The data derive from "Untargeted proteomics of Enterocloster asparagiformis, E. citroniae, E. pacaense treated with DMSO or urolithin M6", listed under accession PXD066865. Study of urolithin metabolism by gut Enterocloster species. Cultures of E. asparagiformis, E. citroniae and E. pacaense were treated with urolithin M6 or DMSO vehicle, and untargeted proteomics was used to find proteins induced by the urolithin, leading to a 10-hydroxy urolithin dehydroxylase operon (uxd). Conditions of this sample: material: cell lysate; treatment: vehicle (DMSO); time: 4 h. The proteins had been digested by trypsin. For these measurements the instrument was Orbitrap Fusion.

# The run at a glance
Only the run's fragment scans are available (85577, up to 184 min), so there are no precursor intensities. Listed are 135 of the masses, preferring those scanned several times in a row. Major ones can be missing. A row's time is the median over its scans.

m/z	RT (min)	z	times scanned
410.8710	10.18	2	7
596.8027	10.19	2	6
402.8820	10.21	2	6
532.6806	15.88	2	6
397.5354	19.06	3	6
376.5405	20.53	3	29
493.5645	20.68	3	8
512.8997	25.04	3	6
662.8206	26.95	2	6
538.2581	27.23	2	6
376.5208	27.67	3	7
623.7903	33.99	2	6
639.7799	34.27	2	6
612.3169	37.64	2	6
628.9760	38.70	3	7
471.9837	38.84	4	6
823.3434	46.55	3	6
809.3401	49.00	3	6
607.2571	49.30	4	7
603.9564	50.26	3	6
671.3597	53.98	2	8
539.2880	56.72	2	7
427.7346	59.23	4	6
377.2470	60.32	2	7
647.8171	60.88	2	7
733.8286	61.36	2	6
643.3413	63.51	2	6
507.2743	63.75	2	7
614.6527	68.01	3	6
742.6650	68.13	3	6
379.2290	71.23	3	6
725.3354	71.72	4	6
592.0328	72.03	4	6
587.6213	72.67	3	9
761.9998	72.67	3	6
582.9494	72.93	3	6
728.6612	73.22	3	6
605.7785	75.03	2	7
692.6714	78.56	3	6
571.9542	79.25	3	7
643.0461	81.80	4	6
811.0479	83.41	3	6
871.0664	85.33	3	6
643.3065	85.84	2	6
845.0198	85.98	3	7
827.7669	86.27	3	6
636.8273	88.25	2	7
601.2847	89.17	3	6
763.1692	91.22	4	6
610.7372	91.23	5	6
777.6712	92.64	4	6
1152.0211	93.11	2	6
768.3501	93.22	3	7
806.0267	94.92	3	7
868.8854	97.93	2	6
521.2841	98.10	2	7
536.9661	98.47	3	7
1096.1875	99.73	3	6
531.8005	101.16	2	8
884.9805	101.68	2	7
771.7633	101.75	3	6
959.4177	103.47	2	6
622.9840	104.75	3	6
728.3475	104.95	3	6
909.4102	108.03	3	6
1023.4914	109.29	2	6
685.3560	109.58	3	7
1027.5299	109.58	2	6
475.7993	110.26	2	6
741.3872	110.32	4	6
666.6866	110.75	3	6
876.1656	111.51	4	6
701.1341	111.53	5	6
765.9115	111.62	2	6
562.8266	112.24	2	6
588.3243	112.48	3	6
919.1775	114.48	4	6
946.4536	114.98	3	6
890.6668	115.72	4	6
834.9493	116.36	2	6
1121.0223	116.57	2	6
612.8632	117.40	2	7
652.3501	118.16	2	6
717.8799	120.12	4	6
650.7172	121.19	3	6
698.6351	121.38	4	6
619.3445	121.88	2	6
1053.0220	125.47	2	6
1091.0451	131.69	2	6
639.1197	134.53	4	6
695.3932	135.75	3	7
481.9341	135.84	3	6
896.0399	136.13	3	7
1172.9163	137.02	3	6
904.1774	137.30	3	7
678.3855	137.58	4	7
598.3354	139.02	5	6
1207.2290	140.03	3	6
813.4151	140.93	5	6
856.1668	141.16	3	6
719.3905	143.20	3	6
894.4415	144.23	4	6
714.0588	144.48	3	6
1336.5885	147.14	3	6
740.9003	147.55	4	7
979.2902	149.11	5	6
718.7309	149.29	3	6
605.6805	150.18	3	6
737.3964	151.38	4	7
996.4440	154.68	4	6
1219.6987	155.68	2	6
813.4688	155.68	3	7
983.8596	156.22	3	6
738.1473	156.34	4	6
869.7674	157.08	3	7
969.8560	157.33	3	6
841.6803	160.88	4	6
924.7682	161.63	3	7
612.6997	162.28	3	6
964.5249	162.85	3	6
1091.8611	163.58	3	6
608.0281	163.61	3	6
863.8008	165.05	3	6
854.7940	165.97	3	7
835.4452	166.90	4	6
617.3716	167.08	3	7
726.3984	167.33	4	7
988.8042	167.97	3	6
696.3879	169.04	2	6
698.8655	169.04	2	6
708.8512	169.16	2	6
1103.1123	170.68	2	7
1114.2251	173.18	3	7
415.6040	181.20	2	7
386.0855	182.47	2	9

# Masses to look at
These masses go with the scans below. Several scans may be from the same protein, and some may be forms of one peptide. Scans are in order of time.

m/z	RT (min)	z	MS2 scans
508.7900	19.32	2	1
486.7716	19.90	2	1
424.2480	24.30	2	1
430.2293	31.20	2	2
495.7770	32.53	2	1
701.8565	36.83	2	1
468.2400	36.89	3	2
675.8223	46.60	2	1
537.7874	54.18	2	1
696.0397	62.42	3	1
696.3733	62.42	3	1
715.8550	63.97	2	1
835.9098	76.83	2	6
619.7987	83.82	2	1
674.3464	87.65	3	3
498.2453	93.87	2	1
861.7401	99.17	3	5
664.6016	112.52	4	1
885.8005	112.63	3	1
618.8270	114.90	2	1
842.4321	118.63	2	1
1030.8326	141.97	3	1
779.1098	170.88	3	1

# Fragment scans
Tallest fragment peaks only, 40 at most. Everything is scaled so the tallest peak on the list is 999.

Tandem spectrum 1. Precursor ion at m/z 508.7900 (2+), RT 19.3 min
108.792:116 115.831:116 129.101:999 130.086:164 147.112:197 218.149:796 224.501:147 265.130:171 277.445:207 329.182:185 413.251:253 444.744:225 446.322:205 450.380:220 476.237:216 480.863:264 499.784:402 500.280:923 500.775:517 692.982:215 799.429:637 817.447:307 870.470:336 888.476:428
Peak identities:
- y1, 147.112
- y2, 218.149
- y4, 476.237
- y7, 817.447
- y8, 888.476
- y8^2, 444.744
- b4, 413.251
- b7, 799.429
- b8, 870.470
- y1-H2O, 129.101
- y1-NH3, 130.086
- y3-H2O, 329.182
- p-H2O^2, 499.784
- p-NH3^2, 500.280
Shortlist:
1) KANVKEEAK (99%)

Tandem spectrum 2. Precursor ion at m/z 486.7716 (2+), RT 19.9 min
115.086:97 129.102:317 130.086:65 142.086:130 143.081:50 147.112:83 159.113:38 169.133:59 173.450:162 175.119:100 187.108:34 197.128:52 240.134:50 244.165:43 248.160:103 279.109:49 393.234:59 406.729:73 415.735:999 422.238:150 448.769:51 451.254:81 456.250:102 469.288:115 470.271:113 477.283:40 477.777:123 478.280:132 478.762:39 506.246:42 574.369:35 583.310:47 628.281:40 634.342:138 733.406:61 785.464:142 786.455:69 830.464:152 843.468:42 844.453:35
Peak identities:
- y1, 147.112
- y2, 248.160
- y4, 506.246
- y5, 634.342
- y6, 733.406
- y7, 830.464
- y7^2, 415.735
- y8^2, 451.254
- b2, 143.081
- b3, 240.134
- y1-H2O, 129.102
- y1-NH3, 130.086
- y7-H2O^2, 406.729
- a2, 115.086
- internal-PV-CO, 169.133
- internal-PV, 197.128
- internal-PVKEE, 583.310
Shortlist:
1) AAPVKEETK (99%)

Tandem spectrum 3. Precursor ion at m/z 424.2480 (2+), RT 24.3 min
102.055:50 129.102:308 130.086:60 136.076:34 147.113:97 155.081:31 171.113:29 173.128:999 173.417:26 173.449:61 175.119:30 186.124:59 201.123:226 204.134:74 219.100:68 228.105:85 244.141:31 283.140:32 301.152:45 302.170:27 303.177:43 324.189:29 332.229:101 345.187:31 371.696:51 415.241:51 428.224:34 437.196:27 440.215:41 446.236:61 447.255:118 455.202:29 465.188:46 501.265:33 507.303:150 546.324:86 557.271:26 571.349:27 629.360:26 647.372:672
Peak identities: nothing assigned
Shortlist: no confident match

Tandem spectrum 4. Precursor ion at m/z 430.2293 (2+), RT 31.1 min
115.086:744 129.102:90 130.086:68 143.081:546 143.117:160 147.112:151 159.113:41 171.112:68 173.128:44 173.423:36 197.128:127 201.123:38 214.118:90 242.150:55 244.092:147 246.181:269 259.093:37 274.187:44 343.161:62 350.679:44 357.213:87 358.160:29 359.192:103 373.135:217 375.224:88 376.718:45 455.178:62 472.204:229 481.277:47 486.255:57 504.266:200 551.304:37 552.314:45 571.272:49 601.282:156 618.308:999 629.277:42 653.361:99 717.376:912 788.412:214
Peak identities:
- y1, 147.112
- y2, 246.181
- y3, 375.224
- y4, 504.266
- y5, 618.308
- y6, 717.376
- y6^2, 359.192
- y7, 788.412
- b2, 143.081
- b3, 242.150
- y1-H2O, 129.102
- y1-NH3, 130.086
- y3-H2O, 357.213
- y4-H2O, 486.255
- y5-NH3, 601.282
- y6-NH3^2, 350.679
- a2, 115.086
- internal-AV-CO, 143.117
- internal-AV, 171.112
- internal-VN, 214.118
- internal-NE, 244.092
- internal-EE, 259.093
- internal-VNE, 343.161
- internal-EEV, 358.160
- internal-NEE, 373.135
- internal-VNEE, 472.204
Shortlist:
1) AAVNEEVK (99%)

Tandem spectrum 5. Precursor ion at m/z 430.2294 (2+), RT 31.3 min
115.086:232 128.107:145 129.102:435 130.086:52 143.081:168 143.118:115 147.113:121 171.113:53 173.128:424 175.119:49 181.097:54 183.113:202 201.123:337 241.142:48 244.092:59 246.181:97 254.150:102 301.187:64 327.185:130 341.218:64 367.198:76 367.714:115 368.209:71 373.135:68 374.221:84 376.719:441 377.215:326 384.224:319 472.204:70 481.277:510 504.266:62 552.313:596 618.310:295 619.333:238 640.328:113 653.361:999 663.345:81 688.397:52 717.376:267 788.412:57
Same precursor as scan 4 and at about the same time. The peaks in common include scan 4's b2, y1, y2, y4, y5, y6 and y7.
Peak identities:
- y1, 147.113
- y2, 246.181
- y4, 504.266
- y5, 618.310
- y6, 717.376
- y7, 788.412
- b2, 143.081
- y1-H2O, 129.102
- y1-NH3, 130.086
- a2, 115.086
Shortlist:
1) AAVNEEVK (99%)

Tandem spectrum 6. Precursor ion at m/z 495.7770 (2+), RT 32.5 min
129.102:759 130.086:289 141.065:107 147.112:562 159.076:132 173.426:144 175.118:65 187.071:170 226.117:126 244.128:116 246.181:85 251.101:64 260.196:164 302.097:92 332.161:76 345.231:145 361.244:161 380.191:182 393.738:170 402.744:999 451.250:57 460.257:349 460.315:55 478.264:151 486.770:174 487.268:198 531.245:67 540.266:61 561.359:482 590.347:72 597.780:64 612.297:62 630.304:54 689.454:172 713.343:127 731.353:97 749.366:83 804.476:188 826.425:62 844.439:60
Peak identities:
- y1, 147.112
- y2, 260.196
- y3, 361.244
- y4, 460.315
- y5, 561.359
- y6, 689.454
- y6^2, 345.231
- y7, 804.476
- y7^2, 402.744
- y8^2, 460.257
- b2, 187.071
- b3, 302.097
- b6, 630.304
- b7, 731.353
- b8, 844.439
- y1-H2O, 129.102
- y1-NH3, 130.086
- y7-H2O^2, 393.738
- y8-H2O^2, 451.250
- b6-H2O, 612.297
- b7-H2O, 713.343
- b8-H2O, 826.425
- a2, 159.076
- p-H2O^2, 486.770
- internal-DK, 244.128
- p-H2O^2 13C, 487.268
Shortlist:
1) ADDKTVTLK (99%)

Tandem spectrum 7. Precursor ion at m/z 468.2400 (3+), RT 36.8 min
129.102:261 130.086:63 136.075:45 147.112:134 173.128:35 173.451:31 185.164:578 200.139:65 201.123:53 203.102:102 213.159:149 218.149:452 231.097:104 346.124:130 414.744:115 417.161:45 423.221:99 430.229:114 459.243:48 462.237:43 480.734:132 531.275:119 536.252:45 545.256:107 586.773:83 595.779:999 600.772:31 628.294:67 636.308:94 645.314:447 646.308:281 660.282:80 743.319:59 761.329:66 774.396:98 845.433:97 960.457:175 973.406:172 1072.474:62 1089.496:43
Peak identities:
- y1, 147.112
- y2, 218.149
- y4, 430.229
- y5, 531.275
- y6, 646.308
- y7, 774.396
- y8, 845.433
- y8^2, 423.221
- y9, 960.457
- y9^2, 480.734
- y10, 1089.496
- y10^2, 545.256
- y11^2, 595.779
- y12^2, 645.314
- b2, 213.159
- y1-H2O, 129.102
- y1-NH3, 130.086
- y2-H2O, 200.139
- y2-NH3, 201.123
- y6-H2O, 628.294
- y10-NH3, 1072.474
- y10-H2O^2, 536.252
- y11-H2O^2, 586.773
- y12-H2O^2, 636.308
- a2, 185.164
- p-H2O^3, 462.237
- internal-TE-CO, 203.102
- internal-TE, 231.097
- internal-TED, 346.124
- internal-TEDA, 417.161
Shortlist:
1) IVTEDAKDTPDAK (99%)

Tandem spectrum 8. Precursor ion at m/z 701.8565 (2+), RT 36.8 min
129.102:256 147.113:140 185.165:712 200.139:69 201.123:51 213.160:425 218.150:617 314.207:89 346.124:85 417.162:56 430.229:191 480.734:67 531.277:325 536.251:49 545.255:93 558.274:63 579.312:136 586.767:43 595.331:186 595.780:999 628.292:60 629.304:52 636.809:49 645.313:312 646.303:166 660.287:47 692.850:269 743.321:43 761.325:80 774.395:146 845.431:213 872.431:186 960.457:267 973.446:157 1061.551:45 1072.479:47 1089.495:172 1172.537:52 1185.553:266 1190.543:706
Same neutral mass as scan 7, at another charge and at about the same time. The peaks in common include that scan's y7, y8, y9, y9^2, y10, y10^2, y11^2 and y12^2.
Peak identities:
- y1, 147.113
- y2, 218.150
- y4, 430.229
- y5, 531.277
- y6, 646.303
- y7, 774.395
- y8, 845.431
- y9, 960.457
- y9^2, 480.734
- y10, 1089.495
- y10^2, 545.255
- y11, 1190.543
- y11^2, 595.780
- y12^2, 645.313
- b2, 213.160
- b3, 314.207
- b5, 558.274
- b6, 629.304
- b8, 872.431
- b11, 1185.553
- y1-H2O, 129.102
- y2-H2O, 200.139
- y2-NH3, 201.123
- y6-H2O, 628.292
- y10-NH3, 1072.479
- y10-H2O^2, 536.251
- y11-H2O, 1172.537
- y11-H2O^2, 586.767
- y12-NH3^2, 636.809
- a2, 185.165
- p-H2O^2, 692.850
- internal-TED, 346.124
- internal-TEDA, 417.162
Shortlist:
1) IVTEDAKDTPDAK (99%)

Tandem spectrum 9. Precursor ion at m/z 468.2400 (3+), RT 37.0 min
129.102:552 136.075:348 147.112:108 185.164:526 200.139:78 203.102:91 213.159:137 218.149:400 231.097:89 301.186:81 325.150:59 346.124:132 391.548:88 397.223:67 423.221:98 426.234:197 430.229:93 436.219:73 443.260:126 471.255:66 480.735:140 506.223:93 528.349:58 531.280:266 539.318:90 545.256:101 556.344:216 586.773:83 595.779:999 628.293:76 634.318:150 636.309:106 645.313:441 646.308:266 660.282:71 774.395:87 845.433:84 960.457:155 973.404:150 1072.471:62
The same precursor as scan 7 and at about the same time. Shared peaks include scan 7's y7, y8, y8^2, y9, y9^2, y10^2, y11^2 and y12^2.
Peak identities:
- y1, 147.112
- y2, 218.149
- y4, 430.229
- y5, 531.280
- y6, 646.308
- y7, 774.395
- y8, 845.433
- y8^2, 423.221
- y9, 960.457
- y9^2, 480.735
- y10^2, 545.256
- y11^2, 595.779
- y12^2, 645.313
- b2, 213.159
- y1-H2O, 129.102
- y2-H2O, 200.139
- y6-H2O, 628.293
- y10-NH3, 1072.471
- y11-H2O^2, 586.773
- y12-H2O^2, 636.309
- a2, 185.164
- internal-TE-CO, 203.102
- internal-TE, 231.097
- internal-TED, 346.124
Shortlist:
1) IVTEDAKDTPDAK (99%)

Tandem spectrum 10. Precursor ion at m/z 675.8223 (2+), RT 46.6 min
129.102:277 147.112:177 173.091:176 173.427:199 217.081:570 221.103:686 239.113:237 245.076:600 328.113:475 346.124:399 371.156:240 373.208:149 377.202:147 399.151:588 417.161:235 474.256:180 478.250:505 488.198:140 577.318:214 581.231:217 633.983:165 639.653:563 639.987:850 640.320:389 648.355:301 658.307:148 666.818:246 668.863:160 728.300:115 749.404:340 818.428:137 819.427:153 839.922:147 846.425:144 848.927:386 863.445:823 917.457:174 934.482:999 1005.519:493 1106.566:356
Peak identities:
- y1, 147.112
- y8, 934.482
- y9, 1005.519
- b2, 217.081
- b3, 346.124
- b4, 417.161
- y1-H2O, 129.102
- y8-NH3, 917.457
- b3-H2O, 328.113
- b4-H2O, 399.151
- p-H2O^2, 666.818
Shortlist:
1) ESEADKETGKEK (80%)
2) something else (20%)

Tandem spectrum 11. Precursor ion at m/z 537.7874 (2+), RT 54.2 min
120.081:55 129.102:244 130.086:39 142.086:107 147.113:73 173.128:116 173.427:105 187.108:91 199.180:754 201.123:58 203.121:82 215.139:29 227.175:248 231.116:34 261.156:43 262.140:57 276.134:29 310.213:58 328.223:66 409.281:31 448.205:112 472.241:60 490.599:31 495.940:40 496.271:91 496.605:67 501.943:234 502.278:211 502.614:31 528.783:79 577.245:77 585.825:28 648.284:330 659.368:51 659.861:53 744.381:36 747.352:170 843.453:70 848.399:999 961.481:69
Peak identities:
- y1, 147.113
- y2, 262.140
- y4, 448.205
- y5, 577.245
- y6, 648.284
- y7, 747.352
- y8, 848.399
- y9, 961.481
- b2, 227.175
- b3, 328.223
- y1-H2O, 129.102
- y1-NH3, 130.086
- y9-H2O^2, 472.241
- b3-H2O, 310.213
- b4-H2O, 409.281
- a2, 199.180
- p-H2O^2, 528.783
- internal-TV-CO, 173.128
- internal-TV, 201.123
- internal-IT, 215.139
Shortlist:
1) IITVAEGEDK (99%)

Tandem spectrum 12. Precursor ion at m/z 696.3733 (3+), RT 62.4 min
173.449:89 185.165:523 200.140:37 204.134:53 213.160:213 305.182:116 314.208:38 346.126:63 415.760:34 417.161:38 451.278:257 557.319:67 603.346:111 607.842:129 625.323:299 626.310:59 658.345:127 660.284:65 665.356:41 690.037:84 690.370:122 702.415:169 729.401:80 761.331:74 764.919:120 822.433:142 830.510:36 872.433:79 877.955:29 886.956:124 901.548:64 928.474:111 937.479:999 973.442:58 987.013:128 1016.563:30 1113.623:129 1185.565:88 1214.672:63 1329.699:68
Peak identities:
- y2, 204.134
- y3, 305.182
- y6, 603.346
- y7, 702.415
- y8, 830.510
- y8^2, 415.760
- y9, 901.548
- y9^2, 451.278
- y11, 1113.623
- y11^2, 557.319
- y12, 1214.672
- y12^2, 607.842
- y13, 1329.699
- y13^2, 665.356
- y14^2, 729.401
- y15^2, 764.919
- y16^2, 822.433
- y17^2, 886.956
- y18^2, 937.479
- y18^3, 625.323
- y19^2, 987.013
- y19^3, 658.345
- b2, 213.160
- b3, 314.208
- b8, 872.433
- b11, 1185.565
- y17-H2O^2, 877.955
- y18-H2O^2, 928.474
- a2, 185.165
- p-H2O^3, 690.037
- p-NH3^3, 690.370
- internal-AK, 200.140
- internal-TED, 346.126
- internal-TEDA, 417.161
Shortlist:
1) IVTEDAKDTPDAKVNALTGK with an M+1 precursor (99%)

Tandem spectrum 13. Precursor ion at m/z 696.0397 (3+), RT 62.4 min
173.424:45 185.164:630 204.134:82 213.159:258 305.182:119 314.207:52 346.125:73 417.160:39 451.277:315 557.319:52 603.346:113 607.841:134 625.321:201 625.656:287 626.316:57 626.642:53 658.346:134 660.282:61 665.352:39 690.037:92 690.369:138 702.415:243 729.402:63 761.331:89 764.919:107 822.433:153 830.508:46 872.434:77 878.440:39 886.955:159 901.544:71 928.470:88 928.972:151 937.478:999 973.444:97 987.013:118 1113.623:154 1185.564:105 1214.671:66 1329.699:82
Against scan 8, this peptide measures about 683.40 Da heavier. Shared peaks include scan 8's b2, b3, b8 and b11. Shifted by that mass: scan 8's y1 to 830.508 (y8 here), y2 to 901.544 (y9 here), y4 to 1113.623 (y11 here), y5 to 1214.671 (y12 here), y6 to 1329.699 (y13 here).
Peak identities:
- y2, 204.134
- y3, 305.182
- y6, 603.346
- y7, 702.415
- y8, 830.508
- y9, 901.544
- y9^2, 451.277
- y11, 1113.623
- y11^2, 557.319
- y12, 1214.671
- y12^2, 607.841
- y13, 1329.699
- y13^2, 665.352
- y14^2, 729.402
- y15^2, 764.919
- y16^2, 822.433
- y17^2, 886.955
- y18^2, 937.478
- y18^3, 625.321
- y19^2, 987.013
- y19^3, 658.346
- b2, 213.159
- b3, 314.207
- b8, 872.434
- b11, 1185.564
- y17-NH3^2, 878.440
- y18-H2O^2, 928.470
- y18-NH3^2, 928.972
- a2, 185.164
- p-H2O^3, 690.037
- p-NH3^3, 690.369
- internal-TED, 346.125
- internal-TEDA, 417.160
- y18^3 13C, 625.656
Shortlist:
1) IVTEDAKDTPDAKVNALTGK (99%)

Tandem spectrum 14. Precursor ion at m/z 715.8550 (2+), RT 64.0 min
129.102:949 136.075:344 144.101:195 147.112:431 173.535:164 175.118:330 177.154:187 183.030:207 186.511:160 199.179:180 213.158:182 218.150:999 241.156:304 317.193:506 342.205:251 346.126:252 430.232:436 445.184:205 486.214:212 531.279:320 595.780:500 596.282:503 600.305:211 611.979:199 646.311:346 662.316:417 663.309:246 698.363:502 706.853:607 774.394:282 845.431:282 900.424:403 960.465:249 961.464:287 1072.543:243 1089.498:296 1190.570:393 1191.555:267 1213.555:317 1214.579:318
Against scan 8, the neutral mass is about 28.00 Da heavier. Recurring here: scan 8's y5, y6, y7, y8, y9, y10, y11 and y11^2. Moved by the same mass: scan 8's b2 to 241.156, b3 to 342.205, b8 to 900.424, b11 to 1213.555.
Peak identities:
- y1, 147.112
- y2, 218.150
- y4, 430.232
- y5, 531.279
- y6, 646.311
- y7, 774.394
- y8, 845.431
- y9, 960.465
- y10, 1089.498
- y11, 1190.570
- y11^2, 595.780
- b2, 241.156
- b3, 342.205
- b8, 900.424
- b11, 1213.555
- y1-H2O, 129.102
- a2, 213.158
- p-H2O^2, 706.853
- internal-TED, 346.126
- y11^2 13C, 596.282
- y9 13C, 961.464
Shortlist:
1) (fo)-IVTEDAKDTPDAK (85%)
2) something else (15%)

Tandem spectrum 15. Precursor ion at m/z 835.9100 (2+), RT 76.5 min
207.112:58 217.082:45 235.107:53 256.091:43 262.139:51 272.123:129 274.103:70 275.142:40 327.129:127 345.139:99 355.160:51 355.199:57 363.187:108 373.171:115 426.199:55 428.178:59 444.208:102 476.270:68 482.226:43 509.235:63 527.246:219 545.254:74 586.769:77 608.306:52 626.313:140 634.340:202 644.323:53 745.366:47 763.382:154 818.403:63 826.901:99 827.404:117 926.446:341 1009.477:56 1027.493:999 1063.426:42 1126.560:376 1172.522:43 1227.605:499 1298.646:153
Peak identities:
- y2, 262.139
- y3, 363.187
- y4, 476.270
- y6, 634.340
- y7, 763.382
- y8, 926.446
- y9, 1027.493
- y10, 1126.560
- y11, 1227.605
- y12, 1298.646
- b3, 272.123
- b4, 373.171
- b5, 444.208
- b6, 545.254
- b7, 644.323
- b8, 745.366
- y9-H2O, 1009.477
- b4-H2O, 355.160
- b5-H2O, 426.199
- b6-H2O, 527.246
- b7-H2O, 626.313
- p-H2O^2, 826.901
- internal-DT, 217.082
- internal-GDT-H2O, 256.091
- internal-GDT, 274.103
- internal-GDTA, 345.139
- p-H2O^2 13C, 827.404
Shortlist:
1) VGDTATVTYEGTLTDK (99%)

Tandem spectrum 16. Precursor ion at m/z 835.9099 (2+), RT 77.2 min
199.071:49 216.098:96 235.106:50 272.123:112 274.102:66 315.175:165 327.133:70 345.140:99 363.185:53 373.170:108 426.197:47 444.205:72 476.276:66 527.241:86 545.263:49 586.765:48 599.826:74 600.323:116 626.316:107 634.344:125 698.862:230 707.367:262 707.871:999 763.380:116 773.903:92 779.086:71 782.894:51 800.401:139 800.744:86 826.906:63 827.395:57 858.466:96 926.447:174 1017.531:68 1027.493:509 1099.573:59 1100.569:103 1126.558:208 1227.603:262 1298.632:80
Same precursor as scan 15. Shared peaks include that scan's y4, y6, y7, y8, y9, y10, y11 and y12.
Peak identities:
- y3, 363.185
- y4, 476.276
- y6, 634.344
- y7, 763.380
- y8, 926.447
- y9, 1027.493
- y10, 1126.558
- y11, 1227.603
- y12, 1298.632
- b3, 272.123
- b4, 373.170
- b5, 444.205
- b6, 545.263
- b5-H2O, 426.197
- b6-H2O, 527.241
- b7-H2O, 626.316
- p-H2O^2, 826.906
- p-NH3^2, 827.395
- internal-GDT, 274.102
- internal-GDTA, 345.140
Shortlist:
1) VGDTATVTYEGTLTDK (99%)

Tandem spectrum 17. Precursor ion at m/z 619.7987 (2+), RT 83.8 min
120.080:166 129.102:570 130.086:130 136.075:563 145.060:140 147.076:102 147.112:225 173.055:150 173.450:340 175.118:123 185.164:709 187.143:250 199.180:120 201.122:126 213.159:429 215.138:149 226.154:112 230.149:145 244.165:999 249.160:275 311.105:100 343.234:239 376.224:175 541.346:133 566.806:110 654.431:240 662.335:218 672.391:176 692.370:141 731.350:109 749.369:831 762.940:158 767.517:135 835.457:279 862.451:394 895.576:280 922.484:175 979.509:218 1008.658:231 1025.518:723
Peak identities:
- y1, 147.112
- y2, 244.165
- y3, 343.234
- y6, 672.391
- y7, 835.457
- y8, 922.484
- y9, 979.509
- b2, 173.055
- y1-H2O, 129.102
- y1-NH3, 130.086
- y2-H2O, 226.154
- a2, 145.060
- Imm-Y, 136.075
Shortlist:
1) N(deam)GSGSYDLTVPK (98%)

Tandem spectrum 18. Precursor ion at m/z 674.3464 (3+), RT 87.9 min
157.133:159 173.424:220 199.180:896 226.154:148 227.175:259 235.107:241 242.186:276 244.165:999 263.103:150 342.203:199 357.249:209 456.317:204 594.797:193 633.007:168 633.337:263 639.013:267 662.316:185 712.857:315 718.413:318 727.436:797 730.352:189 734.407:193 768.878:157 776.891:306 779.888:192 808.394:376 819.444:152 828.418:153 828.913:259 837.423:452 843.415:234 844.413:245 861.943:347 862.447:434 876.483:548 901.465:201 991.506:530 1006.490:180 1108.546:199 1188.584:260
Peak identities: nothing assigned
Shortlist: no reliable match

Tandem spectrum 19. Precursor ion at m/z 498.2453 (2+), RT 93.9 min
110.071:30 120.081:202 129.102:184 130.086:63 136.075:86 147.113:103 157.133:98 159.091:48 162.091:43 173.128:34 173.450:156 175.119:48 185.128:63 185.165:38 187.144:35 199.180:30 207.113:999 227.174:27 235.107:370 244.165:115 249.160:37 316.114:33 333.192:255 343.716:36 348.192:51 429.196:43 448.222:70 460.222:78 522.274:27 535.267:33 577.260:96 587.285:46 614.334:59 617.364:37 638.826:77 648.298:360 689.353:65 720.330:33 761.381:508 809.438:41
Peak identities:
- y1, 147.113
- y2, 333.192
- y3, 448.222
- y4, 577.260
- y5, 648.298
- y6, 761.381
- b2, 235.107
- b3, 348.192
- y1-H2O, 129.102
- y1-NH3, 130.086
- a2, 207.113
- internal-LA-CO, 157.133
- internal-LA, 185.128
- internal-AED, 316.114
- internal-LAED, 429.196
- Imm-F, 120.081
- Imm-W, 159.091
Shortlist:
1) SFLAEDWK (99%)

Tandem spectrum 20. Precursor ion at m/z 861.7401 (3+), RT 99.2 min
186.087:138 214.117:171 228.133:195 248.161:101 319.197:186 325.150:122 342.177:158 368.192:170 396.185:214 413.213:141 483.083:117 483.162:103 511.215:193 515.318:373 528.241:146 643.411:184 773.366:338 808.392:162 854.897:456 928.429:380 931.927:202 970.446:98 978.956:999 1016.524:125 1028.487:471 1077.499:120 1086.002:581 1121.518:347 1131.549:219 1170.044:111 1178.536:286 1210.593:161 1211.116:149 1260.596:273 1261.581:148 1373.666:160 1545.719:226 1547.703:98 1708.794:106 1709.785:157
Peak identities:
- y2, 248.161
- y3, 319.197
- y5, 515.318
- y6, 643.411
- y9, 1016.524
- y10, 1131.549
- y11, 1260.596
- y12, 1373.666
- y14, 1545.719
- y14^2, 773.366
- y15, 1708.794
- y15^2, 854.897
- y16^2, 928.429
- y17^2, 978.956
- y18^2, 1028.487
- y19^2, 1086.002
- y20^2, 1121.518
- y21^2, 1178.536
- b3, 228.133
- b4, 342.177
- b5, 413.213
- b6, 528.241
- y17-NH3^2, 970.446
- b4-NH3, 325.150
- b5-NH3, 396.185
- b6-NH3, 511.215
- b11-H2O, 1077.499
- internal-NA, 186.087
- internal-VN, 214.117
- y15 13C, 1709.785
Shortlist:
1) AGVNADVTFYGDLEDEEDKPVATK (99%)

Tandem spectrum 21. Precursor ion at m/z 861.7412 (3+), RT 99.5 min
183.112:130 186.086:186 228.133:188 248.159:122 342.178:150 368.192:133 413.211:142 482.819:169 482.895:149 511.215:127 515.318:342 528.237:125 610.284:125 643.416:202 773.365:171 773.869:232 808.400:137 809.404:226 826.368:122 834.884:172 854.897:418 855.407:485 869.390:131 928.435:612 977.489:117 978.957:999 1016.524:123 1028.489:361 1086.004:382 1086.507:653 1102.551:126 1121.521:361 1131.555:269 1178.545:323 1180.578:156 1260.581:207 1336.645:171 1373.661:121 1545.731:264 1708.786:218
The same precursor as scan 20 and at about the same time. Shared peaks include scan 20's y15, y15^2, y16^2, y17^2, y18^2, y19^2, y20^2 and y21^2.
Peak identities:
- y2, 248.159
- y5, 515.318
- y6, 643.416
- y9, 1016.524
- y10, 1131.555
- y11, 1260.581
- y12, 1373.661
- y14, 1545.731
- y14^2, 773.365
- y15, 1708.786
- y15^2, 854.897
- y16^2, 928.435
- y17^2, 978.957
- y18^2, 1028.489
- y19^2, 1086.004
- y20^2, 1121.521
- y21^2, 1178.545
- b3, 228.133
- b4, 342.178
- b5, 413.211
- b6, 528.237
- b6-NH3, 511.215
- b7-NH3, 610.284
- internal-NA, 186.086
- y14^2 13C, 773.869
- y19^2 13C, 1086.507
Shortlist:
1) AGVNADVTFYGDLEDEEDKPVATK (99%)

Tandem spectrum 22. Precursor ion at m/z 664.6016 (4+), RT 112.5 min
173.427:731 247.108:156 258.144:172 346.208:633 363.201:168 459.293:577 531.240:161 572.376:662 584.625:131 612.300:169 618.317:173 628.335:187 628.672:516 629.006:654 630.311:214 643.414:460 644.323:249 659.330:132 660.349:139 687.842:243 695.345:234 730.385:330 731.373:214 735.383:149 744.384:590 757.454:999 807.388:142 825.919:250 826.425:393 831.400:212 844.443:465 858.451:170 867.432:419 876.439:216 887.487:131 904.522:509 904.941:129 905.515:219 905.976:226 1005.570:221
Peak identities:
- y3, 346.208
- y4, 459.293
- y5, 572.376
- y6, 643.414
- y7, 757.454
- y8, 904.522
- y9, 1005.570
- b5, 531.240
- b6, 630.311
- b8, 844.443
- b12^2, 659.330
- b13^2, 687.842
- b14^2, 744.384
- b15^2, 825.919
- b16^2, 876.439
- b16^3, 584.625
- b19^3, 695.345
- y2-NH3, 258.144
- b6-H2O, 612.300
- b8-H2O, 826.425
- b14-H2O^2, 735.383
- b16-H2O^2, 867.432
- p-NH3^4, 660.349
Shortlist:
1) ADDKTVTLKTEDGIYTFNALIAQK (99%)

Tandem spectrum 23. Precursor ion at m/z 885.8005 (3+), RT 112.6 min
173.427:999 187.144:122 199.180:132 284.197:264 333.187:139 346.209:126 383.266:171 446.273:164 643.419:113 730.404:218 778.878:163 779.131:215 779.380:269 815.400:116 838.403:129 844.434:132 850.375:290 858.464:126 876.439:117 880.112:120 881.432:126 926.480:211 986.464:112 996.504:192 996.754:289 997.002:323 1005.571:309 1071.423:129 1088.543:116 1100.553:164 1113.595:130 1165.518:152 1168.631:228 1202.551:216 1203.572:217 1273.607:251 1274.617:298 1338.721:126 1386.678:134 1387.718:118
Same neutral mass as scan 22, at another charge and at about the same time. The peaks in common include scan 22's b8, b16^2, y3, y6 and y9.
Peak identities:
- y3, 346.209
- y6, 643.419
- y9, 1005.571
- y10, 1168.631
- y12, 1338.721
- y20^2, 1113.595
- b8, 844.434
- b16^2, 876.439
- p-NH3^3, 880.112
Shortlist:
1) ADDKTVTLKTEDGIYTFNALIAQK (90%)

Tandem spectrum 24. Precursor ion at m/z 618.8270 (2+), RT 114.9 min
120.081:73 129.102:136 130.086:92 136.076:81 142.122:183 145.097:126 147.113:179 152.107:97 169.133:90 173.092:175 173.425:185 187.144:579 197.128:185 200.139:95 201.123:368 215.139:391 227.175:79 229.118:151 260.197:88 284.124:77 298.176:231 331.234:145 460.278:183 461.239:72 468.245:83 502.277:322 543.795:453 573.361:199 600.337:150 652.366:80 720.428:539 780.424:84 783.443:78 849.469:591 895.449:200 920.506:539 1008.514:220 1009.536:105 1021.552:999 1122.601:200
Peak identities:
- y1, 147.113
- y4, 468.245
- y6, 652.366
- y7, 780.424
- y8, 895.449
- b2, 229.118
- y1-H2O, 129.102
- y1-NH3, 130.086
- a2, 201.123
- Imm-Y, 136.076
Shortlist:
1) DILDQAIASYK (90%)
Likely interfering peptide: LTTAEFIEAIK [z=2] - b2 215.139, y2 260.197, y3 331.234, y4 460.278, y5 573.361, y6 720.428, y7 849.469, y8 920.506, y9 1021.552, y10 1122.601

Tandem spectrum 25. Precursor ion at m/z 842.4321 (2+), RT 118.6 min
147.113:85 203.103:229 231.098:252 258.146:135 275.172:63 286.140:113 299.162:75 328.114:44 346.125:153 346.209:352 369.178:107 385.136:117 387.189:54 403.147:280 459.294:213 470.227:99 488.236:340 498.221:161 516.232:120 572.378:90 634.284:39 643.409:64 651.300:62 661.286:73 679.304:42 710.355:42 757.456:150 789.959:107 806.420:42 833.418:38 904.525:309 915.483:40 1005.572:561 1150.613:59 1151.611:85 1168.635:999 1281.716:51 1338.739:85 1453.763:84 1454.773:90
Against scan 22, the neutral mass is about 971.53 Da lighter. Recurring here: scan 22's y3, y4, y5, y6, y7, y8 and y9.
Peak identities:
- y1, 147.113
- y2, 275.172
- y3, 346.209
- y4, 459.294
- y5, 572.378
- y6, 643.409
- y7, 757.456
- y8, 904.525
- y9, 1005.572
- y10, 1168.635
- y11, 1281.716
- y12, 1338.739
- y13, 1453.763
- b2, 231.098
- b3, 346.125
- b4, 403.147
- b5, 516.232
- y2-NH3, 258.146
- y10-H2O, 1150.613
- y10-NH3, 1151.611
- b3-H2O, 328.114
- b4-H2O, 385.136
- b5-H2O, 498.221
- b6-H2O, 661.286
- a2, 203.103
- a5, 488.236
- p-H2O^2, 833.418
- internal-DGI, 286.140
- y13 13C, 1454.773
Shortlist:
1) TEDGIYTFNALIAQK (99%)

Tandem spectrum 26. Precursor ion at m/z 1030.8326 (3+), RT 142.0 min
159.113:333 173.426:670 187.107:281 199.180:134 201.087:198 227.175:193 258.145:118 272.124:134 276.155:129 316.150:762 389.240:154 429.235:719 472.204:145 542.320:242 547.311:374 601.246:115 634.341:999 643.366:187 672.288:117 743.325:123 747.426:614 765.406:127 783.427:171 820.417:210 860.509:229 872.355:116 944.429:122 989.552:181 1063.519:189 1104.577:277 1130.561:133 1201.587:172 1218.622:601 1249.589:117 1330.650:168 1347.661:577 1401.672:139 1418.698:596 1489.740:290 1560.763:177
Peak identities:
- y2, 276.155
- y3, 389.240
- y5, 547.311
- y6, 634.341
- y7, 747.426
- y8, 860.509
- y9, 989.552
- y10, 1104.577
- y11, 1218.622
- y12, 1347.661
- y13, 1418.698
- y14, 1489.740
- y15, 1560.763
- b2, 187.107
- b3, 316.150
- b4, 429.235
- b5, 542.320
- b6, 643.366
- b11, 1130.561
- b12, 1201.587
- b13, 1330.650
- b14, 1401.672
- y2-H2O, 258.145
- b8-H2O, 783.427
- a2, 159.113
- internal-II-CO, 199.180
- internal-AE, 201.087
- internal-II, 227.175
- internal-AAE, 272.124
- internal-NDEI, 472.204
Shortlist:
1) SVEIITSAAEEAEAEAAAENDEIISGTIEK (99%)

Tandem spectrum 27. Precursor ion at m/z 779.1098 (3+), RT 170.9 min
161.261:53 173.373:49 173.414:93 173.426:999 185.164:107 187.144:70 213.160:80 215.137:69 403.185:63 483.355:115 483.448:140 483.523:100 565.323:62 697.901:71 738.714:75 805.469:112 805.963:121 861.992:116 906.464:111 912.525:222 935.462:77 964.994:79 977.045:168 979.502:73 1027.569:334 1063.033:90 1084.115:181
Peak identities:
- y14^2, 805.469
- y15^2, 861.992
- y16^2, 912.525
- y17^2, 977.045
- y18^2, 1027.569
- y19^2, 1084.115
Shortlist:
1) APITETLAAALILLTPWNRDR (90%)

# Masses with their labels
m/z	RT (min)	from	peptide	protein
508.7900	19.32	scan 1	KANVKEEAK	Uncharacterized protein (C0D1R0)
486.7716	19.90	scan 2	AAPVKEETK	Uncharacterized protein (C0D1R0)
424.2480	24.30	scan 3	no label	-
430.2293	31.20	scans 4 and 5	AAVNEEVK	Uncharacterized protein (C0D1R0)
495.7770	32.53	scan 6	ADDKTVTLK	PBP1b-binding outer membrane lipoprotein LpoB (A0ABV2FVR7)
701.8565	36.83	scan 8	IVTEDAKDTPDAK	PBP1b-binding outer membrane lipoprotein LpoB (A0ABV2FVR7)
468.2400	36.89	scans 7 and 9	IVTEDAKDTPDAK	PBP1b-binding outer membrane lipoprotein LpoB (A0ABV2FVR7)
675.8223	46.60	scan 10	ESEADKETGKEK (uncertain)	NEAT domain-containing protein (A0AA41FH70), if the peptide is right
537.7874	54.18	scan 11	IITVAEGEDK	PBP1b-binding outer membrane lipoprotein LpoB (A0ABV2FVR7)
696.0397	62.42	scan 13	IVTEDAKDTPDAKVNALTGK	PBP1b-binding outer membrane lipoprotein LpoB (A0ABV2FVR7)
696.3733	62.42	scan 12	IVTEDAKDTPDAKVNALTGK with an M+1 precursor	PBP1b-binding outer membrane lipoprotein LpoB (A0ABV2FVR7)
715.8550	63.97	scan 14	(fo)-IVTEDAKDTPDAK	PBP1b-binding outer membrane lipoprotein LpoB (A0ABV2FVR7)
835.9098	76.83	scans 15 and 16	VGDTATVTYEGTLTDK	PBP1b-binding outer membrane lipoprotein LpoB (A0ABV2FVR7)
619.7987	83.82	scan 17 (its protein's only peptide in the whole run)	N(deam)GSGSYDLTVPK	scfB (rests on one peptide)
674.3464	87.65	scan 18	no label	-
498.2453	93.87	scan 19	SFLAEDWK	THUMP domain-containing protein (C0CWL6)
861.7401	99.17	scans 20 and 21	AGVNADVTFYGDLEDEEDKPVATK	PBP1b-binding outer membrane lipoprotein LpoB (A0ABV2FVR7)
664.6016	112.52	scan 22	ADDKTVTLKTEDGIYTFNALIAQK	PBP1b-binding outer membrane lipoprotein LpoB (A0ABV2FVR7)
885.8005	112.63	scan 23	ADDKTVTLKTEDGIYTFNALIAQK	PBP1b-binding outer membrane lipoprotein LpoB (A0ABV2FVR7)
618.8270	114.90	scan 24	DILDQAIASYK	Uncharacterized protein (C0D1R0)
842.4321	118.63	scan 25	TEDGIYTFNALIAQK	PBP1b-binding outer membrane lipoprotein LpoB (A0ABV2FVR7)
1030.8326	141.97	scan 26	SVEIITSAAEEAEAEAAAENDEIISGTIEK	PBP1b-binding outer membrane lipoprotein LpoB (A0ABV2FVR7)
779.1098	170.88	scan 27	APITETLAAALILLTPWNRDR	THUMP domain-containing protein (C0CWL6)

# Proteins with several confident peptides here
- Scans 1, 2, 4, 5 and 24: 4 peptides of Uncharacterized protein (CLOSTASPAR_03199, C0D1R0, [Clostridium] asparagiforme). These scans cover residues 14-22, 29-45 and 116-126 of its 164 residues.
- Scans 6, 7, 8, 9, 11, 12, 13, 14, 15, 16, 20, 21, 22, 23, 25 and 26: 9 peptides of PBP1b-binding outer membrane lipoprotein LpoB (ABID13_001749, A0ABV2FVR7, Enterocloster citroniae). These scans cover residues 67-76, 116-169, 177-220 and 255-270 of its 278 residues.
- Scans 19 and 27: 2 peptides of THUMP domain-containing protein (CLOSTASPAR_01382, C0CWL6, [Clostridium] asparagiforme). These scans cover residues 174-194 and 224-231 of its 393 residues.